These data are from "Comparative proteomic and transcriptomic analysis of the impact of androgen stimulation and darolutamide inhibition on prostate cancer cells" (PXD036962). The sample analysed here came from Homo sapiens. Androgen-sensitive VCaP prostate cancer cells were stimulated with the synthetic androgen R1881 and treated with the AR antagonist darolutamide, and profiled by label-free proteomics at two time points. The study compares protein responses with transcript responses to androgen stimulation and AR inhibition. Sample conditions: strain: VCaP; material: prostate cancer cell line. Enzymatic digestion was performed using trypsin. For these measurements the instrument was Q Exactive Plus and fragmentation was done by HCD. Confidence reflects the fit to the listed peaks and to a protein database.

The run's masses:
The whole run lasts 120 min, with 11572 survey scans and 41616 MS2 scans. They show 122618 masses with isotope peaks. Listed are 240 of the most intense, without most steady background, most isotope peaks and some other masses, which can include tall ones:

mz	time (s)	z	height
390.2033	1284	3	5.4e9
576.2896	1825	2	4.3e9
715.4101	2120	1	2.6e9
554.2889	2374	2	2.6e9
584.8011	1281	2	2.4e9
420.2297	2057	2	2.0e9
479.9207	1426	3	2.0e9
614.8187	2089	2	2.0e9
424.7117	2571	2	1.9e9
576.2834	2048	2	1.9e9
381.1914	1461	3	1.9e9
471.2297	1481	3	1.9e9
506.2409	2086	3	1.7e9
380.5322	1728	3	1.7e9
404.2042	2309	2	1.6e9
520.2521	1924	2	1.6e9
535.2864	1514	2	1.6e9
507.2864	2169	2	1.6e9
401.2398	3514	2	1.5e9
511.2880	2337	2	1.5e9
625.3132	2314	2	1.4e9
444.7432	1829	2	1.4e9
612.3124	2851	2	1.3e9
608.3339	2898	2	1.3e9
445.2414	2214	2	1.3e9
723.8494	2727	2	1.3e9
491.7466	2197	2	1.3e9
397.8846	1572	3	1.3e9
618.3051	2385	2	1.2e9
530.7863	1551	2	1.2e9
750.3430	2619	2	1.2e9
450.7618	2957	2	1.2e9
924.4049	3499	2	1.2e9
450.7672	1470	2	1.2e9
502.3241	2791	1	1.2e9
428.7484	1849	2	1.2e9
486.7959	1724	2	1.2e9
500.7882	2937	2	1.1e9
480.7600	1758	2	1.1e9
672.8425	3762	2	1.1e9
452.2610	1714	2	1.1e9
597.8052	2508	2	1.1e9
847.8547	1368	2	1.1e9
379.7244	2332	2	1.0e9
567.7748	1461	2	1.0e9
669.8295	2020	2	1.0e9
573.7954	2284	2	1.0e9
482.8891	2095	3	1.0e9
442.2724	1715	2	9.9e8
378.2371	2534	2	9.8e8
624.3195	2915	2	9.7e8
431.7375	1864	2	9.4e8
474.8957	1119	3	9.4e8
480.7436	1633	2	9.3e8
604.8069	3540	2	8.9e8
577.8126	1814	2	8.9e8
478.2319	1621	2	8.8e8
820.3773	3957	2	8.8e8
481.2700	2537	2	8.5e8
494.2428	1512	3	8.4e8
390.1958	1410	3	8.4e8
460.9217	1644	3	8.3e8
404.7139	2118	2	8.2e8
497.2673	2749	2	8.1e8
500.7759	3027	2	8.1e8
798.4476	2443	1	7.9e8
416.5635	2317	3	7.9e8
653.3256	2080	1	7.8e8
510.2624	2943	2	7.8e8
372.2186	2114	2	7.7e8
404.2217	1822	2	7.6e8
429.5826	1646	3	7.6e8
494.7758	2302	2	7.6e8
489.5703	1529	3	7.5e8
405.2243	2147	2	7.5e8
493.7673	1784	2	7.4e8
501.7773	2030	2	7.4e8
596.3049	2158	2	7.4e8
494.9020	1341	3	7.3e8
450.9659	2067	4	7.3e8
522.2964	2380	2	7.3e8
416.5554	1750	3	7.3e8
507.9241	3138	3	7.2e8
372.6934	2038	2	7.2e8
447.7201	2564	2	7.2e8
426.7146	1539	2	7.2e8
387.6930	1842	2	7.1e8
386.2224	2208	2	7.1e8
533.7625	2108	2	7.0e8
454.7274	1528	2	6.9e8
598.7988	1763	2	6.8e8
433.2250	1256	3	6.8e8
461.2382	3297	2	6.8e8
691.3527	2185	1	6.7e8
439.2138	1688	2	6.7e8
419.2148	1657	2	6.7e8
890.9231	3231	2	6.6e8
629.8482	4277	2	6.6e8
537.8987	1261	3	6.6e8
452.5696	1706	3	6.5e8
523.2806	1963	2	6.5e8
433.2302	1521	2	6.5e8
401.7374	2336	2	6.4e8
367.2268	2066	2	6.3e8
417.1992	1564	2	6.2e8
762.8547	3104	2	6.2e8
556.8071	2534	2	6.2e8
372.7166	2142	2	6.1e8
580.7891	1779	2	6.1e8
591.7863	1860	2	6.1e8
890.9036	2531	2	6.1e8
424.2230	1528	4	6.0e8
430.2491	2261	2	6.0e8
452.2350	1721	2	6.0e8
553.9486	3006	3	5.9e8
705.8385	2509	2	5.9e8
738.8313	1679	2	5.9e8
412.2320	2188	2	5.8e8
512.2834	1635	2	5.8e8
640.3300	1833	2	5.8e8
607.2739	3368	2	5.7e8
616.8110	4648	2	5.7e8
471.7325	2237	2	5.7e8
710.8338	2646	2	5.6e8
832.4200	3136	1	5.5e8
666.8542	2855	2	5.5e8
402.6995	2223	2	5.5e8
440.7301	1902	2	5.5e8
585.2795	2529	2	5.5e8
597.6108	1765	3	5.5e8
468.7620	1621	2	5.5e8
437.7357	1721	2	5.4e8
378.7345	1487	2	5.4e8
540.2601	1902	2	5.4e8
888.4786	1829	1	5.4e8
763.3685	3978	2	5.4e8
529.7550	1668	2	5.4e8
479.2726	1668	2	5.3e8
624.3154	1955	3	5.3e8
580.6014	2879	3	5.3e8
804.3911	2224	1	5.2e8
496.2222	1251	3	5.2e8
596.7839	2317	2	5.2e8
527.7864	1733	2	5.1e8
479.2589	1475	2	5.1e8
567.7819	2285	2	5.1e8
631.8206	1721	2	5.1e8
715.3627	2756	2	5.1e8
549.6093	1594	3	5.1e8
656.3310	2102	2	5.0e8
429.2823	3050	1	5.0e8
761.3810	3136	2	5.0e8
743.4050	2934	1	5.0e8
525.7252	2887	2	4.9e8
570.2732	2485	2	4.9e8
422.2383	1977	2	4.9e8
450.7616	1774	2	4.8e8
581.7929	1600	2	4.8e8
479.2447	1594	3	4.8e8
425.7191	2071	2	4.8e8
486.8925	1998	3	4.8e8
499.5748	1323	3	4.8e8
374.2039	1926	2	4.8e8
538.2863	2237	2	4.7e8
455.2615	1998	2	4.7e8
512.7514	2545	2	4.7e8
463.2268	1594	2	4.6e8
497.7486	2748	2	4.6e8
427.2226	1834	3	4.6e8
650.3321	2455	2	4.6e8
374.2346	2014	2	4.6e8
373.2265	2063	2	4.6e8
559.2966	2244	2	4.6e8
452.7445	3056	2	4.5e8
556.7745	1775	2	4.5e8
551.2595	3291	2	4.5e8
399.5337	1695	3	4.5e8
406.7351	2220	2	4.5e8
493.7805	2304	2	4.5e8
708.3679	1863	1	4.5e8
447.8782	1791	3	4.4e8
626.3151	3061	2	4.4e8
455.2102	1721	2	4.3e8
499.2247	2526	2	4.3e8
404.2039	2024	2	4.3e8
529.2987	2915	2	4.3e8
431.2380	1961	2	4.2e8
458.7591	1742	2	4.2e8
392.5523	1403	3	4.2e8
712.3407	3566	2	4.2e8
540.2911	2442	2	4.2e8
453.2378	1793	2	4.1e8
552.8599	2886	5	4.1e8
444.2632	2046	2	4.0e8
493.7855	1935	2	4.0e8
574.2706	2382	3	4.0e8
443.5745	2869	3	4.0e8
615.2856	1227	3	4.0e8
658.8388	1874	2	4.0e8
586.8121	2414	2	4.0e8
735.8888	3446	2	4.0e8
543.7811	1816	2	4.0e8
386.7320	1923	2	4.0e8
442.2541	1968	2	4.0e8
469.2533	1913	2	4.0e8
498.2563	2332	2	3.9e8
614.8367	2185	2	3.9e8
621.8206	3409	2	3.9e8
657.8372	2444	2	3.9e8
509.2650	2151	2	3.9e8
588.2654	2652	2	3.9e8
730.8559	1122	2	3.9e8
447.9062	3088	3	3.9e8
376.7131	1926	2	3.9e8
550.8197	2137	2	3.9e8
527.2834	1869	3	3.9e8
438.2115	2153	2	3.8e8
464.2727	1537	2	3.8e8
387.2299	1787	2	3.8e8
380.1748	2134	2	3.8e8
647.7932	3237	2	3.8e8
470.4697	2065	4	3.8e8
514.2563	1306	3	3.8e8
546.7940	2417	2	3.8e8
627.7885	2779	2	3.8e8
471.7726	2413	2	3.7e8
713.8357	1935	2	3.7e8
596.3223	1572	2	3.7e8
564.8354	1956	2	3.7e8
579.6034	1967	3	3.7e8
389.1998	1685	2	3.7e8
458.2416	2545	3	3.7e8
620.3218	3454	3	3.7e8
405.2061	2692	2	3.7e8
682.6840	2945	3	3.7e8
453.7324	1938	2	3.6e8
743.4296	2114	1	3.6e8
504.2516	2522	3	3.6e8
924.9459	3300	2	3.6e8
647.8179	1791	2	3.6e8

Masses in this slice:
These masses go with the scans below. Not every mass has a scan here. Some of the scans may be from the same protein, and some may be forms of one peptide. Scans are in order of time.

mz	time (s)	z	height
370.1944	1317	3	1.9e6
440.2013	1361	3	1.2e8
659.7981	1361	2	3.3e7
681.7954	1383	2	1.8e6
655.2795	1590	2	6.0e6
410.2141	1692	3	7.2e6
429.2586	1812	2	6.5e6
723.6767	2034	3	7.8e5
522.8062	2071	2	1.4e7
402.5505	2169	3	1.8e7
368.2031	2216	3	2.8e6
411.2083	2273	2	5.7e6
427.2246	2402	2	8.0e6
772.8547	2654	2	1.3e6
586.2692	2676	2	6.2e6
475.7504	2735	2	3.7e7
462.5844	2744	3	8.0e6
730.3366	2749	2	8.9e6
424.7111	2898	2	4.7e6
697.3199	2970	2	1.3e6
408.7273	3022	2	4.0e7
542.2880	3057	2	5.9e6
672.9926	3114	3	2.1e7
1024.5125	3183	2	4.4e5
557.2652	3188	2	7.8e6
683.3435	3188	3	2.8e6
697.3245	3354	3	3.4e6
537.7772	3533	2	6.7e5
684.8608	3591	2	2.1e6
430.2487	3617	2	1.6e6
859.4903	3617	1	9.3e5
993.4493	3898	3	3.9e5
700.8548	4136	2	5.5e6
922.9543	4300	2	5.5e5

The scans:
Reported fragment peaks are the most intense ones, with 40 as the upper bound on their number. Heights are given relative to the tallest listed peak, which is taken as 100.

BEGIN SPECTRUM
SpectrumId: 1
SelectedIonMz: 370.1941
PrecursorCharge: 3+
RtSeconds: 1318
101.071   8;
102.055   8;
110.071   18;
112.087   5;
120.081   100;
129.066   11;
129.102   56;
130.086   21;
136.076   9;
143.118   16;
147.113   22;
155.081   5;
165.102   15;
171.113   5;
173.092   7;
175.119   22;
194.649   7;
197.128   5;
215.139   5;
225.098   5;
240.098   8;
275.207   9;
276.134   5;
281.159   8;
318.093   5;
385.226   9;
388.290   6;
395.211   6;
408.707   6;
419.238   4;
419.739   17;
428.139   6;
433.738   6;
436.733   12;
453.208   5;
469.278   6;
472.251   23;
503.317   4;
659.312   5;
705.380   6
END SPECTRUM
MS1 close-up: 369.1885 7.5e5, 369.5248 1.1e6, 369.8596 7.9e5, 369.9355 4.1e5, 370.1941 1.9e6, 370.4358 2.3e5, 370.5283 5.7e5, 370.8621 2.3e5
Peak identities: 101.07 (Imm-Q), 120.08 (Imm-F), 129.10 (y1-H2O), 130.09 (y1-NH3), 147.11 (y1), 194.65 (y3²⁺), 275.21 (y2), 276.13 (b2), 318.09 (internal-SDD), 388.29 (y3), 408.71 (y7-NH3²⁺), 472.25 (y8-H2O²⁺), 503.32 (y4), 705.38 (y6)
Match: FQQSDDLKK, probability 99%
Source protein: Prolyl 3-hydroxylase OGFOD1 (OGFOD1, Q8N543)

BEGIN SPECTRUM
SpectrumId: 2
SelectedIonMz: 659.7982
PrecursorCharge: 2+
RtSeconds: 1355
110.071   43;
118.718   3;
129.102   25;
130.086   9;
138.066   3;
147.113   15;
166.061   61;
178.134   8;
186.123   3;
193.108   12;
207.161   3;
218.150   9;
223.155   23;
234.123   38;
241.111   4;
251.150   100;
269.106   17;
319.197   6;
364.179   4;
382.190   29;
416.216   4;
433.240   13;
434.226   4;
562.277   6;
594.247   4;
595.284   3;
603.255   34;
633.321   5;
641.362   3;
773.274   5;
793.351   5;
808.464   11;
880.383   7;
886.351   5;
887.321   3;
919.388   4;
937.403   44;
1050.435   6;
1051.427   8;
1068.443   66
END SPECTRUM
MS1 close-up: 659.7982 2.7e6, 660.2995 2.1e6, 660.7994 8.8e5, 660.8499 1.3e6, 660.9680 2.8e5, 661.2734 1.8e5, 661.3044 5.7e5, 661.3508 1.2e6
Peak identities: 110.07 (Imm-H), 129.10 (y1-H2O), 130.09 (y1-NH3), 147.11 (y1), 218.15 (y2), 223.16 (a2), 241.11 (internal-HM-CO), 251.15 (b2), 269.11 (internal-HM), 319.20 (y3), 364.18 (b3-H2O), 382.19 (b3), 416.22 (y4-NH3), 433.24 (y4), 562.28 (y5), 594.25 (y11-H2O²⁺), 603.26 (y11²⁺), 633.32 (y6), 793.35 (y7), 880.38 (y8), 886.35 (b8), 919.39 (y9-H2O), 937.40 (y9), 1050.44 (y10-H2O), 1068.44 (y10)
Match: IHMGSC[Carbamidomethyl]AENTAK, probability 99%
Source protein: Acetyl-CoA acetyltransferase, mitochondrial (ACAT1, P24752)

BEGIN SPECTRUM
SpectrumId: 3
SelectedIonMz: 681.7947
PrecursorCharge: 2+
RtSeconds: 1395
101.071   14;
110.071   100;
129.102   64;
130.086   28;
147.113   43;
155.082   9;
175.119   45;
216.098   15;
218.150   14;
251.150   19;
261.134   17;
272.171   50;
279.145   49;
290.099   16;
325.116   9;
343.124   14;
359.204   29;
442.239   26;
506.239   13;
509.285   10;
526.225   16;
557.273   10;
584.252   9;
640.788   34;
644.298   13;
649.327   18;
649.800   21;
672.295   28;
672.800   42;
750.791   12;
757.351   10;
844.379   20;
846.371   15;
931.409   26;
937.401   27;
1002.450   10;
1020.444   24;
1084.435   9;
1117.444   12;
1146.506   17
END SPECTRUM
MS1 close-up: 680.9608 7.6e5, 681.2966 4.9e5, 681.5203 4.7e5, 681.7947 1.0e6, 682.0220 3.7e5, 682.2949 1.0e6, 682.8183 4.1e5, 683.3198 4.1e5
Peak identities: 110.07 (Imm-H), 129.10 (y1-H2O), 130.09 (y1-NH3), 147.11 (y1), 218.15 (y2), 251.15 (a2), 261.13 (b2-H2O), 279.15 (b2), 937.40 (y9), 1020.44 (y10-CH4SO), 1084.44 (y10)
Match: [Formyl]-IHM[Oxidation]GSC[Carbamidomethyl]AENTAK, probability 40% / something unlisted, probability 60%
Source protein: Acetyl-CoA acetyltransferase, mitochondrial (ACAT1, P24752), if the peptide is right

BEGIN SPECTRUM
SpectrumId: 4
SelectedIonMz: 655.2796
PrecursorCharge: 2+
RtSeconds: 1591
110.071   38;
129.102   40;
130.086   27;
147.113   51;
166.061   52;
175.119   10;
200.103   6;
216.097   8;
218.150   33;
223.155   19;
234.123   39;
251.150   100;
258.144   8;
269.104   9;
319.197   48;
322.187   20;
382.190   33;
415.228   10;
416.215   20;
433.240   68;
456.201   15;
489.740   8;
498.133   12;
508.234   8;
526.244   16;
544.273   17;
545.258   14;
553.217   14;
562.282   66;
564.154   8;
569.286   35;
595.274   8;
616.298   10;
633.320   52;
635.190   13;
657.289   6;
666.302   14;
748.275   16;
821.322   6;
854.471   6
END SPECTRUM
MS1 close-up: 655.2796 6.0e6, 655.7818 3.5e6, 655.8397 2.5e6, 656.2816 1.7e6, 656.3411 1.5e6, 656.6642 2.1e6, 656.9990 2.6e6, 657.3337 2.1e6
Relative to scan 2, this peptide measures about 9.04 Da lighter. The peaks in common include that scan's b2, b3, y1, y2, y3, y4, y5 and y6.
Peak identities: 110.07 (Imm-H), 129.10 (y1-H2O), 130.09 (y1-NH3), 147.11 (y1), 216.10 (internal-NT), 218.15 (y2), 223.16 (a2), 251.15 (b2), 269.10 (internal-HM), 319.20 (y3), 382.19 (b3), 415.23 (y4-H2O), 416.22 (y4-NH3), 433.24 (y4), 508.23 (b5-H2O), 526.24 (b5), 544.27 (y5-H2O), 545.26 (y5-NH3), 562.28 (y5), 616.30 (y6-NH3), 633.32 (y6), 748.28 (b7)
Match: IHMGSC[Trioxidation]AENTAK, probability 90%
Source protein: Acetyl-CoA acetyltransferase, mitochondrial (ACAT1, P24752)

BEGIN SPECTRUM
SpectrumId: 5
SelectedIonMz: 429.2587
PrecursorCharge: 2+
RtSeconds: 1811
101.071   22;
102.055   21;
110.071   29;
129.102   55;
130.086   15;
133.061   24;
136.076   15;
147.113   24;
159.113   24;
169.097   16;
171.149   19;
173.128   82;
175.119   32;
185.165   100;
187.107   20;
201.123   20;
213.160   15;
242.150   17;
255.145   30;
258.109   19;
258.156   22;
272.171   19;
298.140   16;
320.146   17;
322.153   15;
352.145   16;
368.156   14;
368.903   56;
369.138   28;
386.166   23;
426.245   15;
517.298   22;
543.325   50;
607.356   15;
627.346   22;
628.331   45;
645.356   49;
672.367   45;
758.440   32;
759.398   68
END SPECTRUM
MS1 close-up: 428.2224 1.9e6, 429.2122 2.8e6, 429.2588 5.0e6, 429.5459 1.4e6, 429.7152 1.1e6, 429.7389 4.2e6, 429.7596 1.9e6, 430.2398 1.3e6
Peak identities: 101.07 (Imm-Q), 102.06 (Imm-E), 129.10 (y1-H2O), 130.09 (y1-NH3), 147.11 (y1), 185.17 (a2), 213.16 (b2), 368.16 (internal-QEQ-H2O), 386.17 (internal-QEQ), 517.30 (y4), 627.35 (y5-H2O), 628.33 (y5-NH3), 645.36 (y5), 758.44 (y6)
Match: VLQEQLK, probability 50% / VLQEQIK, probability 50%
Source protein: Ecto-NOX disulfide-thiol exchanger 1 (ENOX1, Q8TC92) (or a close relative)

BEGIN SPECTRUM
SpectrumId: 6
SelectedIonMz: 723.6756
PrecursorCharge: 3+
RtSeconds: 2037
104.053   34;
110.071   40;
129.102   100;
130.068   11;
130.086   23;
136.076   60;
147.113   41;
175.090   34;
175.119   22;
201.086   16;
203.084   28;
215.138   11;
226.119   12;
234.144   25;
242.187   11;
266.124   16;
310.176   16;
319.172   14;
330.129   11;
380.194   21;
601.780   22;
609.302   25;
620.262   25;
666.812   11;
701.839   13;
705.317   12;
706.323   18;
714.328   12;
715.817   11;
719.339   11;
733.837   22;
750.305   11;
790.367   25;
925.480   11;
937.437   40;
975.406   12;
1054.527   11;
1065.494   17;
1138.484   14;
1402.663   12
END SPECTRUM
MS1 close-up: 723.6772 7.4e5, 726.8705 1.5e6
Peak identities: 104.05 (Imm-M), 129.10 (y1-H2O), 130.09 (y1-NH3), 147.11 (y1), 175.09 (a2), 203.08 (b2), 234.14 (y2), 330.13 (internal-AEE), 701.84 (y13-CH4SO²⁺), 733.84 (y13²⁺), 1402.66 (y13-CH4SO)
Match: MAEELKPM[Oxidation]DTDKESIAESK as its M+1 isotope, probability 60% / something unlisted, probability 40%
Source protein: Protein O-GlcNAcase (OGA, O60502), if the peptide is right

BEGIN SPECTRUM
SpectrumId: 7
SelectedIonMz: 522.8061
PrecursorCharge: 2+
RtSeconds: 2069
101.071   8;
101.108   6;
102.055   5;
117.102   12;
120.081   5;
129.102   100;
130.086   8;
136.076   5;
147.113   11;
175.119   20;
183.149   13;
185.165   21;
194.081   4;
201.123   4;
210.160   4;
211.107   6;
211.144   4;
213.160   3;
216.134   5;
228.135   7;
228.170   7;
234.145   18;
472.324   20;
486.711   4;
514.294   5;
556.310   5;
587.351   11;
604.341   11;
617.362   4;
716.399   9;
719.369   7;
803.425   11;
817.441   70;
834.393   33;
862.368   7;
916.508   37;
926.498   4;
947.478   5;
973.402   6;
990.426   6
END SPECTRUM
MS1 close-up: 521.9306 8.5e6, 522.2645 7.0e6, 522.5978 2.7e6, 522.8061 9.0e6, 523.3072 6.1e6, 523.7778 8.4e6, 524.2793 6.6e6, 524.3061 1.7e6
Peak identities: 101.11 (a1), 102.06 (Imm-E), 175.12 (y1), 210.16 (b2-H2O), 211.14 (b2-NH3), 228.17 (b2), 472.32 (y4), 514.29 (prec-NH3²⁺), 587.35 (y5), 716.40 (y6), 817.44 (y7), 916.51 (y8)
Match: KVTEDALIR, probability 99%
Source protein: 2',5'-phosphodiesterase 12 (PDE12, Q6L8Q7)

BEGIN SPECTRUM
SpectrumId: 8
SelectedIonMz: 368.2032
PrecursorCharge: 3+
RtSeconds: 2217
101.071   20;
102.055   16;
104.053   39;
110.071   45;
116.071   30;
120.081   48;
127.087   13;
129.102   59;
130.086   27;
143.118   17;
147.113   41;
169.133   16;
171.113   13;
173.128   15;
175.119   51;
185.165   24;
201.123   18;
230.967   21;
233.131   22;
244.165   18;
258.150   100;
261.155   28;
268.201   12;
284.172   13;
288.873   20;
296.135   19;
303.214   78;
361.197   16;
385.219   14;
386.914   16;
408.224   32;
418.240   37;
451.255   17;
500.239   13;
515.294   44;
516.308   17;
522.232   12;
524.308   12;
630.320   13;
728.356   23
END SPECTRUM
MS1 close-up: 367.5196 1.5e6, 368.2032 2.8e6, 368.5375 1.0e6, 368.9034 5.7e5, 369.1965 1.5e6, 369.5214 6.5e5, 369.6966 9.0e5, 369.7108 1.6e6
Peak identities: 104.05 (Imm-M), 175.12 (y1), 233.13 (a2), 258.15 (y4²⁺), 303.21 (y2), 418.24 (y3), 515.29 (y4), 524.31 (b5-CH4SO), 630.32 (y5)
Match: M[Oxidation]LVIDPDKR, probability 99%
Source protein: Mitogen-activated protein kinase 9 (MAPK9, P45984)

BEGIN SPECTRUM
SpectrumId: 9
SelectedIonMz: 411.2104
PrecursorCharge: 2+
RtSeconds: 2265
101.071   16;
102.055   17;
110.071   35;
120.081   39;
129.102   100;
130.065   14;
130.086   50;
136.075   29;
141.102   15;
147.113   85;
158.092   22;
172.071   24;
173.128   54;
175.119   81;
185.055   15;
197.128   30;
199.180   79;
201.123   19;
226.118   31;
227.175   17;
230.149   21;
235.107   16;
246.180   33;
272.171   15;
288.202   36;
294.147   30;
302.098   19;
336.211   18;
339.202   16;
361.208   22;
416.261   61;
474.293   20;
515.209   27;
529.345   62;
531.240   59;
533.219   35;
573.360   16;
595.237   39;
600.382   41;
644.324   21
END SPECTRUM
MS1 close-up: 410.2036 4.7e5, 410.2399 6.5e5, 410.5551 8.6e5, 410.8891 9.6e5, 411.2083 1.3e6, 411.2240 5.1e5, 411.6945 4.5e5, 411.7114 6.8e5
Peak identities: 129.10 (y1-H2O), 130.09 (y1-NH3), 147.11 (y1), 199.18 (a2), 227.18 (b2), 230.15 (y2-CH4SO), 294.15 (y2), 302.10 (internal-ADD), 531.24 (y5-CH4SO), 595.24 (y5), 644.32 (y6-CH4SO)
Match: LLADDM[Oxidation]K, probability 85% / something unlisted, probability 15%
Source protein: Long-chain-fatty-acid--CoA ligase 5 (ACSL5, Q9ULC5)

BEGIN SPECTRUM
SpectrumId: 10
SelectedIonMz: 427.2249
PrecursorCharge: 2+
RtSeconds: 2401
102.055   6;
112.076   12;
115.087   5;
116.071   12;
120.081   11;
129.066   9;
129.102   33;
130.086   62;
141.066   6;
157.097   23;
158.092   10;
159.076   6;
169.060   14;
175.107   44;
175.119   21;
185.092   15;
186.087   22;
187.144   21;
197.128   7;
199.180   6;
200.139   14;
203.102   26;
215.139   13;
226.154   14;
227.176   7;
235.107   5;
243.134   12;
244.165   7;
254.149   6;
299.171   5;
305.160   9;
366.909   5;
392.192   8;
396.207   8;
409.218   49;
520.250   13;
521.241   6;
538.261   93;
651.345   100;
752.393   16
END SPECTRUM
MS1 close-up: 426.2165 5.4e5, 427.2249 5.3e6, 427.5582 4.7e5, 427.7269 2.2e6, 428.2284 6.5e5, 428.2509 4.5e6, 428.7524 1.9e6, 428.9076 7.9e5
Peak identities: 102.06 (Imm-E), 120.08 (Imm-F), 158.09 (y1-NH3), 175.11 (a2), 175.12 (y1), 185.09 (b2-H2O), 187.14 (internal-TI-CO), 197.13 (internal-TI-H2O), 203.10 (b2), 215.14 (internal-TI), 235.11 (internal-SF), 243.13 (internal-IE), 305.16 (y2-NH3), 392.19 (y3-NH3), 409.22 (y3), 520.25 (y4-H2O), 538.26 (y4), 651.35 (y5), 752.39 (y6)
Match: TTIESFR, probability 85% / TTLESFR, probability 15%
Source protein: Palmitoyltransferase ZDHHC20 (ZDHHC20, Q5W0Z9) (or a close relative)

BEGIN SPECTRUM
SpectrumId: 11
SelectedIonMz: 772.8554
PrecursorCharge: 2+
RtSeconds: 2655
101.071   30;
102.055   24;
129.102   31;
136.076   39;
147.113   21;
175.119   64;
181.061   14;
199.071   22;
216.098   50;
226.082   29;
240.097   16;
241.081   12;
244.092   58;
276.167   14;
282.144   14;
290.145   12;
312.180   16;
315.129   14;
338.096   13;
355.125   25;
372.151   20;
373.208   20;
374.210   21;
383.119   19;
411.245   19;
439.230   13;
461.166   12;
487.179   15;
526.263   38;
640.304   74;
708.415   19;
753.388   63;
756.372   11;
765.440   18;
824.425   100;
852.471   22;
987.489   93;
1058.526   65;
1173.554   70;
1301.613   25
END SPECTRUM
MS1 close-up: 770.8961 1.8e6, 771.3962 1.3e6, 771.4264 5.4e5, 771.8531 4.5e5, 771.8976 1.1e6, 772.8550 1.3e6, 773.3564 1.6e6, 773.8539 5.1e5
Peak identities: 101.07 (Imm-Q), 102.06 (Imm-E), 136.08 (Imm-Y), 175.12 (y1), 216.10 (a2), 226.08 (b2-H2O), 244.09 (b2), 276.17 (y2), 315.13 (internal-QDA), 355.13 (b3-NH3), 372.15 (b3), 439.23 (y3), 487.18 (b4), 526.26 (y4), 640.30 (y5), 753.39 (y6), 824.43 (y7), 987.49 (y8), 1058.53 (y9), 1173.55 (y10), 1301.61 (y11)
Match: NEQDAYAINSYTR, probability 99%
Source protein: Acetyl-CoA acetyltransferase, mitochondrial (ACAT1, P24752)

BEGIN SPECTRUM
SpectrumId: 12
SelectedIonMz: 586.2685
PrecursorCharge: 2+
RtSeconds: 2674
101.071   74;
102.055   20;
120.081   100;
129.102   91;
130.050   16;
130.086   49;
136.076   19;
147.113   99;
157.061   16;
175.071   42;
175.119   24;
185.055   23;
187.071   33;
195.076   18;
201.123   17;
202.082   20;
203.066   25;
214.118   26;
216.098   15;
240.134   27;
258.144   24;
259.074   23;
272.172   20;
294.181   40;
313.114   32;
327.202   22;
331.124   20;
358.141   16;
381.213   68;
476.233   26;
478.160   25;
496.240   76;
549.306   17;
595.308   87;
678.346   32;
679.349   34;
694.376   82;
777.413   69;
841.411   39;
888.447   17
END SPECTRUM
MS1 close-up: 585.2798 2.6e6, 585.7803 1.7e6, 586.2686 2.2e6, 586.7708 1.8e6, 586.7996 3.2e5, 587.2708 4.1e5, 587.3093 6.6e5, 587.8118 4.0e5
Peak identities: 101.07 (Imm-Q), 120.08 (Imm-F), 129.10 (y1-H2O), 130.09 (y1-NH3), 147.11 (y1), 175.07 (a2), 185.06 (b2-H2O), 203.07 (b2), 216.10 (internal-SQ), 294.18 (y2), 313.11 (b3-H2O), 331.12 (b3), 381.21 (y3), 476.23 (y8-H2O²⁺), 478.16 (b4), 496.24 (y4), 595.31 (y5), 694.38 (y6), 777.41 (y7-CH4SO), 841.41 (y7)
Match: DSQM[Oxidation]VVDSFK, probability 99%
Source protein: Formin-binding protein 1-like (FNBP1L, Q5T0N5)

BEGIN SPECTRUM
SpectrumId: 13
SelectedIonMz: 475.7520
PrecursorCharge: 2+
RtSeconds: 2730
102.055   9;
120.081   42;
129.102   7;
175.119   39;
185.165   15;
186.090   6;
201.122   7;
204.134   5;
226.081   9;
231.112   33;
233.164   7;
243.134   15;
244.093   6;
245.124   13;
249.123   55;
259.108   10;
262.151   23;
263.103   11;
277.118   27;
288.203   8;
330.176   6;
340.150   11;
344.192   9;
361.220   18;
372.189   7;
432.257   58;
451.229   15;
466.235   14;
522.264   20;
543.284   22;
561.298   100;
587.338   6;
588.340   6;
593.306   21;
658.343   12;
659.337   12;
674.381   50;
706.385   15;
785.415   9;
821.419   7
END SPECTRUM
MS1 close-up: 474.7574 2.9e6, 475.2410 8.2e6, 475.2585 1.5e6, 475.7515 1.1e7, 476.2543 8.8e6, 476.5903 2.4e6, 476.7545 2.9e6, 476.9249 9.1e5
Peak identities: 102.06 (a1), 120.08 (Imm-F), 175.12 (y1), 243.13 (internal-IE), 245.12 (y2-NH3), 249.12 (a2), 259.11 (b2-H2O), 262.15 (y2), 277.12 (b2), 344.19 (y3-NH3), 361.22 (y3), 372.19 (b3-H2O), 432.26 (y4), 543.28 (y5-H2O), 561.30 (y5), 674.38 (y6)
Match: EFIEAVSR, probability 99%
Source protein: Protein DOP1B (DOP1B, Q9Y3R5)
Further peaks fit a co-eluting peptide: QDLAAFER [z=2] - 244.09 (b2), 451.23 (y3), 522.26 (y4), 593.31 (y5), 706.39 (y6), 821.42 (y7)

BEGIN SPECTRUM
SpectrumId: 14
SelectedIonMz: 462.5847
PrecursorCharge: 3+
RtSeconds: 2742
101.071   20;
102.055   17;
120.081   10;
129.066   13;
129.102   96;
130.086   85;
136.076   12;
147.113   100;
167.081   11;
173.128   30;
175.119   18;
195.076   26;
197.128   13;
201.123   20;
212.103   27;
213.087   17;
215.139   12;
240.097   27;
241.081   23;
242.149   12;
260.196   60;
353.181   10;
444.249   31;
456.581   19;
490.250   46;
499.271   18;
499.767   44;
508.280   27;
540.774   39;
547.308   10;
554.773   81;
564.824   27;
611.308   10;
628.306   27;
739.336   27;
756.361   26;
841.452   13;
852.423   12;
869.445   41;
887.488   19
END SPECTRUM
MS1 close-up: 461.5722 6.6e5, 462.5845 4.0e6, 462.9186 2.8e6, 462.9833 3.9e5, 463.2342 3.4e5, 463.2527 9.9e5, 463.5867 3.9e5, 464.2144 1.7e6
Peak identities: 101.07 (a1), 102.06 (Imm-E), 129.10 (y1-H2O), 130.09 (y1-NH3), 147.11 (y1), 240.10 (b2-H2O), 241.08 (b2-NH3), 242.15 (internal-LQ), 260.20 (y2), 353.18 (b3-H2O), 444.25 (y7²⁺), 456.58 (prec-H2O³⁺), 490.25 (b8-H2O²⁺), 499.27 (y8-H2O²⁺), 499.77 (y8-NH3²⁺), 508.28 (y8²⁺), 554.77 (b9-H2O²⁺), 564.82 (y9²⁺), 611.31 (b10-H2O²⁺), 887.49 (y7)
Match: QELQNLRDEIK, probability 99%
Source protein: Syntaxin-4 (STX4, Q12846)

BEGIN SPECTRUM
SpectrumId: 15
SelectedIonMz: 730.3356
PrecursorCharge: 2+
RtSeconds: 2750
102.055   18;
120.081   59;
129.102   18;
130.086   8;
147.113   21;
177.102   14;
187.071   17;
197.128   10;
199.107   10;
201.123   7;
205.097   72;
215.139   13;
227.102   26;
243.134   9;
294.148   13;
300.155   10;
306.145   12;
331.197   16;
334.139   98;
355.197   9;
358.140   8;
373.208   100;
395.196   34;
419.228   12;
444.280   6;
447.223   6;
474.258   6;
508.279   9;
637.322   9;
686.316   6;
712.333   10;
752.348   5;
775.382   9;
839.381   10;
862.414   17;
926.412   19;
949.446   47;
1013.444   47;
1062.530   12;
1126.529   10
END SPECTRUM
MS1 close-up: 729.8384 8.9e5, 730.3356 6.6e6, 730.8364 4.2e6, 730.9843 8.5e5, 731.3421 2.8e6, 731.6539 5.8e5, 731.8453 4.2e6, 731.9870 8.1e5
Peak identities: 102.06 (Imm-E), 120.08 (Imm-F), 129.10 (y1-H2O), 130.09 (y1-NH3), 147.11 (y1), 177.10 (a2), 187.07 (internal-GE), 197.13 (internal-IT-H2O), 201.12 (internal-IS), 205.10 (b2), 215.14 (internal-IT), 243.13 (internal-EI), 294.15 (y2), 300.16 (internal-GEI), 306.15 (a3), 331.20 (y3-CH4SO), 334.14 (b3), 395.20 (y3), 419.23 (a4), 444.28 (y4-CH4SO), 447.22 (b4), 508.28 (y4), 637.32 (y5), 752.35 (y6), 775.38 (y7-CH4SO), 839.38 (y7), 862.41 (y8-CH4SO), 926.41 (y8), 949.45 (y9-CH4SO), 1013.44 (y9), 1062.53 (y10-CH4SO), 1126.53 (y10)
Match: FGEISSSDEITM[Oxidation]K, probability 99%
Source protein: Protein DOP1B (DOP1B, Q9Y3R5)

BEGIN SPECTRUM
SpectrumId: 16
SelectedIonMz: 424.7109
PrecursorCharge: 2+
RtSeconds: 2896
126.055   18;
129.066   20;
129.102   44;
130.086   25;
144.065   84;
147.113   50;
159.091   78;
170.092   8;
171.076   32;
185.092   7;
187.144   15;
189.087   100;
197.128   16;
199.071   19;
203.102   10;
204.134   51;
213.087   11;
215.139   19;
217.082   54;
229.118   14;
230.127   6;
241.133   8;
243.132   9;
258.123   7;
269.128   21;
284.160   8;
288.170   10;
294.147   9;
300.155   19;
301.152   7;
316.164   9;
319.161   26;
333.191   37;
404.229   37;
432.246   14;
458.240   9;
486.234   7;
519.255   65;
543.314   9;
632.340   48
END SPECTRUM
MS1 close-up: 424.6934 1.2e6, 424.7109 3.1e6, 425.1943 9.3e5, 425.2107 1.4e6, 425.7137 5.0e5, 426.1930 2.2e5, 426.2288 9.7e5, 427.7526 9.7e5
Peak identities: 129.10 (y1-H2O), 130.09 (y1-NH3), 147.11 (y1), 159.09 (Imm-W), 187.14 (internal-TL-CO), 189.09 (a2), 197.13 (internal-TL-H2O), 199.07 (b2-H2O), 215.14 (internal-TL), 217.08 (b2), 229.12 (internal-LD), 230.13 (internal-AW-CO), 258.12 (internal-AW), 300.16 (internal-LDA), 316.16 (y2-NH3), 333.19 (y2), 404.23 (y3), 486.23 (internal-LDAW), 519.26 (y4), 632.34 (y5)
Match: DTLDAWK, probability 99%
Source protein: DnaJ homolog subfamily C member 13 (DNAJC13, O75165)

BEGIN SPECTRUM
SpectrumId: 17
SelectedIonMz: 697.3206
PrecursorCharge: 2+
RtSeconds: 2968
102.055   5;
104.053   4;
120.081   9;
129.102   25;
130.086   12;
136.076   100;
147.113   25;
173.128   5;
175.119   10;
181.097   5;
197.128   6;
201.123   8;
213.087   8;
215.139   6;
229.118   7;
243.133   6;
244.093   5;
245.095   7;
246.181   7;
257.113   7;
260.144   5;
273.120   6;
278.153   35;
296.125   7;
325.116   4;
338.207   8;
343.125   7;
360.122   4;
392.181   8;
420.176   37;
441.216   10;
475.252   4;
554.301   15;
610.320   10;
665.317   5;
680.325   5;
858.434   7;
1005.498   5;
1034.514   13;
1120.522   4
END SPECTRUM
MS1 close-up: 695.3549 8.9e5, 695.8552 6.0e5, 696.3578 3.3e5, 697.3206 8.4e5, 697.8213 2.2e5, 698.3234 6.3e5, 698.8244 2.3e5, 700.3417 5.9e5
Peak identities: 104.05 (Imm-M), 120.08 (Imm-F), 129.10 (y1-H2O), 130.09 (y1-NH3), 147.11 (y1), 181.10 (b2-CH4SO), 245.10 (b2), 246.18 (y2), 296.13 (b3-CH4SO), 360.12 (b3), 475.25 (y4), 665.32 (prec-CH4SO²⁺), 1034.51 (y9)
Match: M[Oxidation]PDPDFTVNDVK, probability 90%
Source protein: Lysine-specific demethylase 2A (KDM2A, Q9Y2K7)

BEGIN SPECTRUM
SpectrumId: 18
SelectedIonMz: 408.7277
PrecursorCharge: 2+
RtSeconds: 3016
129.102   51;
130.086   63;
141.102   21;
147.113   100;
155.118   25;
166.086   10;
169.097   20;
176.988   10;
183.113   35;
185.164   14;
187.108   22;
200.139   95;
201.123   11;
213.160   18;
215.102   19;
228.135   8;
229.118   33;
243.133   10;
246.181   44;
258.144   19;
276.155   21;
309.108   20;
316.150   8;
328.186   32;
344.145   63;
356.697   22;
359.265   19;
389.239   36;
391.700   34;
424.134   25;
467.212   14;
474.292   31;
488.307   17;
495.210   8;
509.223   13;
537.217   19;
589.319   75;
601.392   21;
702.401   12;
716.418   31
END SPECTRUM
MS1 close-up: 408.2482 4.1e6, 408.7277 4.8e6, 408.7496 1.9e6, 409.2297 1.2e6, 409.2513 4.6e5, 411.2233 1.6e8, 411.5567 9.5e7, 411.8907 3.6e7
Peak identities: 129.10 (y1-H2O), 130.09 (y1-NH3), 147.11 (y1), 200.14 (a2), 228.14 (b2), 246.18 (y2), 328.19 (internal-DLV), 344.15 (internal-LDD), 359.27 (y3), 474.29 (y4), 589.32 (y5), 702.40 (y6)
Match: NLDDLVK, probability 50% / NIDDLVK, probability 50%
Source protein: Protein DOP1B (DOP1B, Q9Y3R5) (or a close relative)

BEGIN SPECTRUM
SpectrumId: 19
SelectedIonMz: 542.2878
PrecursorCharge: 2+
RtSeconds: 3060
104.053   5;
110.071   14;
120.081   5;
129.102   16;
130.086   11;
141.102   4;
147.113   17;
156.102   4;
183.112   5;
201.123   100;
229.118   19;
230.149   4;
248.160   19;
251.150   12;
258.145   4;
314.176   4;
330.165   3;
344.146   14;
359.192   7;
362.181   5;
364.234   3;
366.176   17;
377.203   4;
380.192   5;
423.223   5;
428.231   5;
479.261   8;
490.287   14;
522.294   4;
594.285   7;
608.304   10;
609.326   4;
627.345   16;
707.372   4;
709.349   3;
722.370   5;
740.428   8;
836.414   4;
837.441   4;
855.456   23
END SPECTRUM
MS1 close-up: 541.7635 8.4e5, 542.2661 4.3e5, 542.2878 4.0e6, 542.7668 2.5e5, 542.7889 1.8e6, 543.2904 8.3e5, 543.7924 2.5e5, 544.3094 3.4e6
Peak identities: 110.07 (Imm-H), 129.10 (y1-H2O), 130.09 (y1-NH3), 147.11 (y1), 201.12 (a2), 229.12 (b2), 230.15 (y2-H2O), 248.16 (y2), 251.15 (internal-LH), 314.18 (y5²⁺), 344.15 (b3), 359.19 (y3-H2O), 362.18 (internal-HLE-H2O), 364.23 (internal-LHL), 366.18 (internal-DLH), 377.20 (y3), 380.19 (internal-HLE), 428.23 (y7²⁺), 479.26 (internal-IDLH), 490.29 (y4), 594.29 (b5), 627.35 (y5), 707.37 (b6), 740.43 (y6), 836.41 (b7), 837.44 (y7-H2O), 855.46 (y7)
Match: DIDLHLETK, probability 99%
Source protein: Transmembrane protein 161B (TMEM161B, Q8NDZ6)

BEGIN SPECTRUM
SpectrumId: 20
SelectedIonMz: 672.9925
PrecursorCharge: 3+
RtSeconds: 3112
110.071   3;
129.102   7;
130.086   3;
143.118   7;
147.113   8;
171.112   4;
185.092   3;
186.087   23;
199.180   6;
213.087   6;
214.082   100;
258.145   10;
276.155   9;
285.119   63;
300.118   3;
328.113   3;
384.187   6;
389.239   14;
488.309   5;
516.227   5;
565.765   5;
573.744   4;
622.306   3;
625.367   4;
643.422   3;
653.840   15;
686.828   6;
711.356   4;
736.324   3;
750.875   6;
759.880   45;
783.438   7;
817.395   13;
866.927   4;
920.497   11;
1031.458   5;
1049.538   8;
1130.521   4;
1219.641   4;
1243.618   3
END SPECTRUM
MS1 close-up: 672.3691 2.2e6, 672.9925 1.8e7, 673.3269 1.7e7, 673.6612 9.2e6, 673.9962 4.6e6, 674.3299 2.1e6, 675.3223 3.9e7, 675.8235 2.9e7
Peak identities: 110.07 (Imm-H), 129.10 (y1-H2O), 130.09 (y1-NH3), 143.12 (internal-AV-CO), 147.11 (y1), 171.11 (internal-AV), 185.09 (internal-DP-CO), 186.09 (a3), 213.09 (internal-DP), 214.08 (b3), 258.15 (y2-H2O), 276.16 (y2), 285.12 (b4), 300.12 (internal-PDS), 328.11 (internal-DPD), 384.19 (b5), 389.24 (y3), 488.31 (y4), 625.37 (y5), 653.84 (y12²⁺), 711.36 (y13²⁺), 750.88 (y14-H2O²⁺), 759.88 (y14²⁺), 783.44 (y7), 817.40 (y15²⁺), 866.93 (y16²⁺), 920.50 (y8), 1049.54 (y9), 1219.64 (y11)
Match: [Formyl]-GGAAVDPDSGLEHSAHVLEK, probability 90%
Source protein: Poly [ADP-ribose] polymerase 1 (PARP1, P09874)

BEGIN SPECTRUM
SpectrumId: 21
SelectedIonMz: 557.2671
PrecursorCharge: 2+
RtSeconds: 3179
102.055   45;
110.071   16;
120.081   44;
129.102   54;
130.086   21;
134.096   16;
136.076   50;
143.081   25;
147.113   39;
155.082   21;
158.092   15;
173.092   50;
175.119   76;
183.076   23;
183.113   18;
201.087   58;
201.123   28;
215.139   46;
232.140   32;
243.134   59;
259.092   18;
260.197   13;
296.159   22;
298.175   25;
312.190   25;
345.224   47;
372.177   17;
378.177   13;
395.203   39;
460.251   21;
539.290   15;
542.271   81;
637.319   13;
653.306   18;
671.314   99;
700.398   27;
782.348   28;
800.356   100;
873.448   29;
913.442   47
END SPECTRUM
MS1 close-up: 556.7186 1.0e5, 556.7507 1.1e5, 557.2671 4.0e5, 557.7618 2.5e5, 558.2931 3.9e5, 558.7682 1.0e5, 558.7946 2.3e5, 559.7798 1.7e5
Peak identities: 102.06 (a1), 120.08 (Imm-F), 136.08 (Imm-Y), 158.09 (y1-NH3), 173.09 (a2), 175.12 (y1), 183.08 (b2-H2O), 201.09 (b2), 215.14 (internal-LE-CO), 232.14 (y2), 243.13 (internal-LE), 259.09 (internal-EE), 296.16 (b3-H2O), 372.18 (internal-LEE), 378.18 (y3-NH3), 395.20 (y3), 542.27 (y4), 653.31 (y5-H2O), 671.31 (y5), 782.35 (y6-H2O), 800.36 (y6), 913.44 (y7)
Match: EALEEFYGR, probability 99%
Source protein: Diphthine methyl ester synthase (DPH5, Q9H2P9)

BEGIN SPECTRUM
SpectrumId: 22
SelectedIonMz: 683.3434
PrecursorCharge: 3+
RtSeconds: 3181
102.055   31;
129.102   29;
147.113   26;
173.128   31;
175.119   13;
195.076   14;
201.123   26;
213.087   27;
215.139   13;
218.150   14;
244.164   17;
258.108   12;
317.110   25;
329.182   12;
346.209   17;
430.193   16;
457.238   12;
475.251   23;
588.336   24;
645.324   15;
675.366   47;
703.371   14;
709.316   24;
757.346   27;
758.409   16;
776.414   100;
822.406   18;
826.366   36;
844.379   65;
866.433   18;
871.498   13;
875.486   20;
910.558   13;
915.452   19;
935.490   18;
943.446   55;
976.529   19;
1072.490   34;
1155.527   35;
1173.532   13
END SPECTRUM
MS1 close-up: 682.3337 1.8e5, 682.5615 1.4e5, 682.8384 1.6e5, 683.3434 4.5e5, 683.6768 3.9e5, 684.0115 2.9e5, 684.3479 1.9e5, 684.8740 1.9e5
Peak identities: 102.06 (a1), 129.10 (y1-H2O), 147.11 (y1), 201.12 (y2-NH3), 218.15 (y2), 258.11 (internal-EQ), 329.18 (y3-NH3), 346.21 (y3), 457.24 (y4-H2O), 475.25 (y4), 588.34 (y5), 675.37 (y6), 757.35 (b6), 758.41 (y7-H2O), 776.41 (y7), 826.37 (b7-H2O), 844.38 (b7), 875.49 (y8), 915.45 (a8), 943.45 (b8), 976.53 (y9), 1072.49 (b9), 1155.53 (b10-H2O), 1173.53 (b10)
Match: ERLQDDSVETVTSIEQAK, probability 99%
Source protein: Protein farnesyltransferase subunit beta (FNTB, P49356)

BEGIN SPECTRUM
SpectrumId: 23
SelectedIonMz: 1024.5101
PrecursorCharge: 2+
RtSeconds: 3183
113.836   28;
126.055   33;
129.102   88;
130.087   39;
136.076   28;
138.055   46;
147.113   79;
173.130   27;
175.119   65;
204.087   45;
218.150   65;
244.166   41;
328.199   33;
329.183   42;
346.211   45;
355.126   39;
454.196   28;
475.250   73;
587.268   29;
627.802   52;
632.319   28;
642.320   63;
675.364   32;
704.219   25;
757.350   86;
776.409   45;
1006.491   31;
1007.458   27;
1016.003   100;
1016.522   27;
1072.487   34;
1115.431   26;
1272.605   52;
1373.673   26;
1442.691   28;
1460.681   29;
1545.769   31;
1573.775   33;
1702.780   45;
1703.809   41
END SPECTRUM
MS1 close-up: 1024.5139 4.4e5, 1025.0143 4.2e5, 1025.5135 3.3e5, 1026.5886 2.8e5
Same neutral mass as scan 22, in a different charge state and at about the same time. Recurring here: that scan's b6, b9, y1, y2, y3, y4, y6 and y7.
Peak identities: 129.10 (y1-H2O), 130.09 (y1-NH3), 147.11 (y1), 218.15 (y2), 328.20 (y3-H2O), 329.18 (y3-NH3), 346.21 (y3), 475.25 (y4), 587.27 (b10²⁺), 627.80 (b11-H2O²⁺), 642.32 (b5), 675.36 (y6), 757.35 (b6), 776.41 (y7), 1016.00 (prec-NH3²⁺), 1072.49 (b9), 1272.61 (b11), 1373.67 (b12), 1442.69 (b13-H2O), 1460.68 (b13), 1545.77 (a14), 1573.78 (b14), 1702.78 (b15)
Match: ERLQDDSVETVTSIEQAK, probability 99%
Source protein: Protein farnesyltransferase subunit beta (FNTB, P49356)

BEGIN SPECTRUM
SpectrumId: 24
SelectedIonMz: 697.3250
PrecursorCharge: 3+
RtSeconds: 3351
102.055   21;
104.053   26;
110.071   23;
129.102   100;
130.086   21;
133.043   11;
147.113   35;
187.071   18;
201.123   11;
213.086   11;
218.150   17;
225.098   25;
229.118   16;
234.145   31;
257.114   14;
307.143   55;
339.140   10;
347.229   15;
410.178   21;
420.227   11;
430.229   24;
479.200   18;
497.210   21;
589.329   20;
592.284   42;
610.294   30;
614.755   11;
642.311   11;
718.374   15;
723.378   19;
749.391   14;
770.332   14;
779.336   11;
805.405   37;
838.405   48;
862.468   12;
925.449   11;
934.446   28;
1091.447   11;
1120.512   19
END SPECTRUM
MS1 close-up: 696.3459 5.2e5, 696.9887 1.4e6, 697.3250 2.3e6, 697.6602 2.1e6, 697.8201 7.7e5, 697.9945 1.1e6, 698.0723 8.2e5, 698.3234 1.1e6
Peak identities: 102.06 (Imm-E), 110.07 (Imm-H), 129.10 (y1-H2O), 130.09 (y1-NH3), 133.04 (Imm-C(cam)), 147.11 (y1), 307.14 (y2), 420.23 (y3), 614.76 (b11²⁺), 749.39 (y6), 770.33 (b14-H2O²⁺), 779.34 (b14²⁺), 862.47 (y7), 1091.45 (b10)
Match: KTSDANETEDHLESLIC[Carbamidomethyl]K, probability 90%
Source protein: Nuclear cap-binding protein subunit 1 (NCBP1, Q09161)
Further peaks fit a co-eluting peptide: SHNASIIDMGEESENQLSK [z=3] - 225.10 (b2), 234.15 (y2), 339.14 (b3), 347.23 (y3), 410.18 (b4), 497.21 (b5), 589.33 (y5), 610.29 (b6), 718.37 (y6), 723.38 (b7), 805.41 (y7), 838.41 (b8), 934.45 (y8), 1120.51 (y10)

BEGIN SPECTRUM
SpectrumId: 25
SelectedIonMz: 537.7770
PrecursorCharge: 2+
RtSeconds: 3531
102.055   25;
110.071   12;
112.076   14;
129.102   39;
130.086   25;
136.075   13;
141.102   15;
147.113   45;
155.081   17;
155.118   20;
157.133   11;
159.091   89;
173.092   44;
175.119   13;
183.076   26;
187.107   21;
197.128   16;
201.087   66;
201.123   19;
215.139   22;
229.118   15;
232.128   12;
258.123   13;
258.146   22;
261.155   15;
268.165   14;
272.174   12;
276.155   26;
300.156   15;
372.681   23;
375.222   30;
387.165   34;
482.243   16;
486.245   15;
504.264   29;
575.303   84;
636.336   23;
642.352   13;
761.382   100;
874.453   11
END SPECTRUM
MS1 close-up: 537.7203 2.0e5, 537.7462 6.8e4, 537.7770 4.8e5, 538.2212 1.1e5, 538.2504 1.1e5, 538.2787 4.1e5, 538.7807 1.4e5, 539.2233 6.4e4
Peak identities: 102.06 (a1), 129.10 (y1-H2O), 130.09 (y1-NH3), 147.11 (y1), 159.09 (Imm-W), 173.09 (a2), 183.08 (b2-H2O), 201.09 (b2), 201.12 (internal-EV-CO), 229.12 (internal-EV), 258.12 (internal-WA), 258.15 (y2-H2O), 276.16 (y2), 300.16 (internal-AEV), 372.68 (y6-NH3²⁺), 375.22 (y3), 387.17 (internal-WAE), 482.24 (b4-H2O), 504.26 (y4), 575.30 (y5), 761.38 (y6)
Match: EAIWAEVEK, probability 99%
Source protein: Protein DOP1B (DOP1B, Q9Y3R5)

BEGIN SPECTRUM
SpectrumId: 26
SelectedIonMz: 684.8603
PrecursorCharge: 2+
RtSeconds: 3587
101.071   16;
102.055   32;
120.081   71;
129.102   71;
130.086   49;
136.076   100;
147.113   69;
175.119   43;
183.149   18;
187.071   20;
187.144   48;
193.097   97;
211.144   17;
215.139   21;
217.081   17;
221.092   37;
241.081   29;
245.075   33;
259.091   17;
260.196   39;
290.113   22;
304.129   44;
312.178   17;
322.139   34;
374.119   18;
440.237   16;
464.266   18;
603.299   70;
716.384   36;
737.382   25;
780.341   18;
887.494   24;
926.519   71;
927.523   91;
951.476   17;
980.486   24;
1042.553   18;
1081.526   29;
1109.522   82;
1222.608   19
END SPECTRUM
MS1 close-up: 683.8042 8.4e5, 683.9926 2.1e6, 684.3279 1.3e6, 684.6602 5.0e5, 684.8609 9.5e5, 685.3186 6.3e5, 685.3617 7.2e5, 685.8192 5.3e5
Compared with scan 14, the neutral mass is about 17.03 Da lighter. Recurring here: scan 14's y1, y2 and y7.
Peak identities: 101.07 (Imm-Q), 102.06 (Imm-E), 129.10 (y1-H2O), 130.09 (y1-NH3), 147.11 (y1), 241.08 (b2), 260.20 (y2), 603.30 (b10-NH3²⁺), 887.49 (y7), 980.49 (b8), 1081.53 (a9), 1109.52 (b9), 1222.61 (b10)
Match: [Gln->pyro-Glu]-QELQNLRDEIK, probability 99%
Source protein: Syntaxin-4 (STX4, Q12846)
Further peaks fit a co-eluting peptide: GYTLADEEEDPLIYQHR [z=3] - 175.12 (y1), 221.09 (b2), 312.18 (y2), 322.14 (b3), 440.24 (y3), 716.38 (y5), 926.52 (y7)

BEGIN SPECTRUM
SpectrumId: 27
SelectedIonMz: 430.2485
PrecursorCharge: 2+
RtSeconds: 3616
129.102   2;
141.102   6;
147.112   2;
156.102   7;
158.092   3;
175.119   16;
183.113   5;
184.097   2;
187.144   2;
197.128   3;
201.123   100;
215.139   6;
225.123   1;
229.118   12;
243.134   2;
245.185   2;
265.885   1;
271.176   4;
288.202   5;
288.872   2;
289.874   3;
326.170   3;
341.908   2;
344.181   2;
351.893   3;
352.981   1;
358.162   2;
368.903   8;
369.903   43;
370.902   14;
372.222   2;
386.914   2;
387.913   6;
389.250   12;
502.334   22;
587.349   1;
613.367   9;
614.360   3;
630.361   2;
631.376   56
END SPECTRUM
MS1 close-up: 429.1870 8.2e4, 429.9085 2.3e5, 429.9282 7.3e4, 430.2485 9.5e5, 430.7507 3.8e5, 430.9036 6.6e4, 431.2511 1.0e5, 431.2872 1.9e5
Peak identities: 158.09 (y1-NH3), 175.12 (y1), 187.14 (internal-LT-CO), 197.13 (internal-LT-H2O), 201.12 (a2), 215.14 (internal-LT), 225.12 (internal-IE-H2O), 229.12 (b2), 243.13 (internal-IE), 271.18 (y2-NH3), 288.20 (y2), 326.17 (internal-ELT-H2O), 344.18 (internal-ELT), 358.16 (b3), 372.22 (y3-NH3), 389.25 (y3), 502.33 (y4), 613.37 (y5-H2O), 631.38 (y5)
Match: DIELTLR, probability 98%
Source protein: NmrA-like family domain-containing protein 1 (NMRAL1, Q9HBL8)

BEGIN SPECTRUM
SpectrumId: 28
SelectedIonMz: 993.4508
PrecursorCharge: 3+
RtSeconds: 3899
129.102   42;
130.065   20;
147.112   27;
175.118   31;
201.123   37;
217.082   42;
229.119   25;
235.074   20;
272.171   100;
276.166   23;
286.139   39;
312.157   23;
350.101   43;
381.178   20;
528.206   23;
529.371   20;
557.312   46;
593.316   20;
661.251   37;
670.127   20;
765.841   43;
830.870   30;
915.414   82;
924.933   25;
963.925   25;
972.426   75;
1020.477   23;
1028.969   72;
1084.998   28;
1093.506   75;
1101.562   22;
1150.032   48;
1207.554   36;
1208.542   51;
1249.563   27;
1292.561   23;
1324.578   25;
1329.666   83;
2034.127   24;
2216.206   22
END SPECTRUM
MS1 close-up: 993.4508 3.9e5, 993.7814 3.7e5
Peak identities: 175.12 (y1), 201.12 (internal-SL), 217.08 (b2), 229.12 (internal-DL), 235.07 (internal-SM[Oxidation]), 272.17 (y2), 286.14 (internal-AVD), 312.16 (b3-H2O), 350.10 (internal-SM[Oxidation]D), 557.31 (y4), 661.25 (b6-H2O), 765.84 (y14²⁺), 915.41 (y17²⁺), 963.93 (y18-NH3²⁺), 972.43 (y18²⁺), 1020.48 (y19-NH3²⁺), 1028.97 (y19²⁺), 1085.00 (y20-NH3²⁺), 1093.51 (y20²⁺), 1150.03 (y21²⁺), 1207.55 (y22²⁺), 1324.58 (y24²⁺)
Match: ESLSM[Oxidation]DLELNGLESGNGDEEAVDREPR as its M+1 isotope, probability 90%
Source protein: Lysine-specific demethylase 2A (KDM2A, Q9Y2K7)

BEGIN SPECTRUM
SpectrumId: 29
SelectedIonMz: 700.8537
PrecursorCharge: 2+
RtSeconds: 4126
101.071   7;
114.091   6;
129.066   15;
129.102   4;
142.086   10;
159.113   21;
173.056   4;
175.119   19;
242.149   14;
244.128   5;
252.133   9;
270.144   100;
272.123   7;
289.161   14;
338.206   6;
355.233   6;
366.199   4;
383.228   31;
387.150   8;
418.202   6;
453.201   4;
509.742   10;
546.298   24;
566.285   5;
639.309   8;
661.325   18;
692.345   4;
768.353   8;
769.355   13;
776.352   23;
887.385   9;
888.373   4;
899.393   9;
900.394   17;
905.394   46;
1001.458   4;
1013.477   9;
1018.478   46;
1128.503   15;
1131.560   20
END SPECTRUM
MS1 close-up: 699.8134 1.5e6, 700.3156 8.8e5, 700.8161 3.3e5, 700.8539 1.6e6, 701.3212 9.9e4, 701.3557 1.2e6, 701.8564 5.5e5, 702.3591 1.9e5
Peak identities: 101.07 (Imm-Q), 114.09 (a1), 142.09 (b1), 175.12 (y1), 242.15 (a2), 244.13 (internal-DK), 252.13 (b2-H2O), 270.14 (b2), 289.16 (y2), 355.23 (a3), 366.20 (b3-NH3), 383.23 (b3), 418.20 (y3), 453.20 (y7²⁺), 509.74 (y8²⁺), 546.30 (y4), 566.29 (y9²⁺), 661.33 (y5), 692.35 (prec-NH3²⁺), 776.35 (y6), 887.39 (y7-H2O), 888.37 (y7-NH3), 905.39 (y7), 1001.46 (y8-NH3), 1018.48 (y8), 1131.56 (y9)
Match: [Formyl]-LQLLEDDKENR, probability 85% / something unlisted, probability 15%
Source protein: Poly [ADP-ribose] polymerase 1 (PARP1, P09874)

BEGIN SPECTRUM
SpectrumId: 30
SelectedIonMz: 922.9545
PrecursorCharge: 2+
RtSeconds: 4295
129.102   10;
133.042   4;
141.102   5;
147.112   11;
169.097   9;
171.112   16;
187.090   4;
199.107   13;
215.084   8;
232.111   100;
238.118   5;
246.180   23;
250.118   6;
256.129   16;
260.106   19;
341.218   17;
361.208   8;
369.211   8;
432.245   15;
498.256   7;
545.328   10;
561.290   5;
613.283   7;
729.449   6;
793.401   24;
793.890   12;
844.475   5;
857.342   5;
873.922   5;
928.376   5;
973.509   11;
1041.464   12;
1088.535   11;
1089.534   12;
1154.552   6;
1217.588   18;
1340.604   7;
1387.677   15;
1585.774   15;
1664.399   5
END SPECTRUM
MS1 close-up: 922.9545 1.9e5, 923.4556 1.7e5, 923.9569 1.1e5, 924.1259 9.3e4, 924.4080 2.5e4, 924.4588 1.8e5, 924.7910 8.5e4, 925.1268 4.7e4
Peak identities: 129.10 (y1-H2O), 133.04 (a1), 147.11 (y1), 171.11 (internal-GI), 199.11 (internal-PT), 232.11 (a2), 238.12 (internal-PTG-H2O), 246.18 (y2), 256.13 (internal-PTG), 260.11 (b2), 361.21 (y3), 369.21 (internal-PTGI), 432.25 (y4), 498.26 (internal-PTGIE), 545.33 (y5), 613.28 (internal-PTGIED), 729.45 (y7), 793.40 (y15²⁺), 844.48 (y8), 973.51 (y9), 1088.54 (y10), 1089.53 (y10 M+1), 1217.59 (y11), 1387.68 (y13)
Match: C[Carbamidomethyl]VPTGIEDEDALIADVK, probability 99%
Source protein: Lysine-specific demethylase 2A (KDM2A, Q9Y2K7)

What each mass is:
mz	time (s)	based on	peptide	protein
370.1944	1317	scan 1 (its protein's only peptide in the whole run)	FQQSDDLKK	OGFOD1 (rests on one peptide)
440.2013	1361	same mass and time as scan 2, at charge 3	IHMGSC[Carbamidomethyl]AENTAK	ACAT1
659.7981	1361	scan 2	IHMGSC[Carbamidomethyl]AENTAK	ACAT1
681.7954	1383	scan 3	[Formyl]-IHM[Oxidation]GSC[Carbamidomethyl]AENTAK (only a guess)	ACAT1, if the peptide is right
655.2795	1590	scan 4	IHMGSC[Trioxidation]AENTAK	ACAT1
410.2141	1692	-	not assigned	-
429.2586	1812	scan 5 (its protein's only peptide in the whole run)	VLQEQLK (I or L uncertain)	ENOX1 (or a close relative) (rests on one peptide)
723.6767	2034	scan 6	MAEELKPM[Oxidation]DTDKESIAESK as its M+1 isotope (uncertain)	OGA, if the peptide is right
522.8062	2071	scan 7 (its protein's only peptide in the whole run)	KVTEDALIR	PDE12 (rests on one peptide)
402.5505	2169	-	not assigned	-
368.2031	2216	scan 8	M[Oxidation]LVIDPDKR	MAPK9
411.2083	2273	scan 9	LLADDM[Oxidation]K	ACSL5
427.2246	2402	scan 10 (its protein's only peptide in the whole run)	TTIESFR	ZDHHC20 (or a close relative) (rests on one peptide)
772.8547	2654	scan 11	NEQDAYAINSYTR	ACAT1
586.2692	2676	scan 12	DSQM[Oxidation]VVDSFK	FNBP1L
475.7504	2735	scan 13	EFIEAVSR	DOP1B
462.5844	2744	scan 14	QELQNLRDEIK	STX4
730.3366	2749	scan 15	FGEISSSDEITM[Oxidation]K	DOP1B
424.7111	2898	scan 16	DTLDAWK	DNAJC13
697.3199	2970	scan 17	M[Oxidation]PDPDFTVNDVK	KDM2A
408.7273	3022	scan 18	NLDDLVK (I or L uncertain)	DOP1B (or a close relative)
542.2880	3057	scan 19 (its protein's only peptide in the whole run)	DIDLHLETK	TMEM161B (rests on one peptide)
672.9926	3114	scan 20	[Formyl]-GGAAVDPDSGLEHSAHVLEK	PARP1
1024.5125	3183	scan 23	ERLQDDSVETVTSIEQAK	FNTB
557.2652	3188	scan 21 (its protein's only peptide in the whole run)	EALEEFYGR	DPH5 (rests on one peptide)
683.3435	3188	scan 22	ERLQDDSVETVTSIEQAK	FNTB
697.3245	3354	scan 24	KTSDANETEDHLESLIC[Carbamidomethyl]K	NCBP1
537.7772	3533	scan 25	EAIWAEVEK	DOP1B
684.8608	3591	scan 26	[Gln->pyro-Glu]-QELQNLRDEIK	STX4
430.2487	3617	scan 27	DIELTLR	NMRAL1
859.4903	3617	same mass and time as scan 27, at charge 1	DIELTLR	NMRAL1
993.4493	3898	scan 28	ESLSM[Oxidation]DLELNGLESGNGDEEAVDREPR as its M+1 isotope	KDM2A
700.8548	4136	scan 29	[Formyl]-LQLLEDDKENR	PARP1
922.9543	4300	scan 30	C[Carbamidomethyl]VPTGIEDEDALIADVK	KDM2A

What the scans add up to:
- Scans 2, 4 and 11: 2 peptides of Acetyl-CoA acetyltransferase, mitochondrial (ACAT1, P24752). These scans cover residues 191-202 and 209-221 of its 427 residues. Scan 3 may belong here too.
- Scans 13, 15, 18 and 25: 4 peptides of Protein DOP1B (DOP1B, Q9Y3R5). These scans cover residues 1065-1073, 1257-1264, 1548-1554 and 2214-2226 of its 2298 residues. 1 of the peptides could also come from a close relative.
- Scans 17, 28 and 30: 3 peptides of Lysine-specific demethylase 2A (KDM2A, Q9Y2K7). These scans cover residues 88-99, 357-383 and 477-493 of its 1162 residues.
- Scans 20 and 29: 2 peptides of Poly [ADP-ribose] polymerase 1 (PARP1, P09874). These scans cover residues 529-548 and 572-582 of its 1014 residues.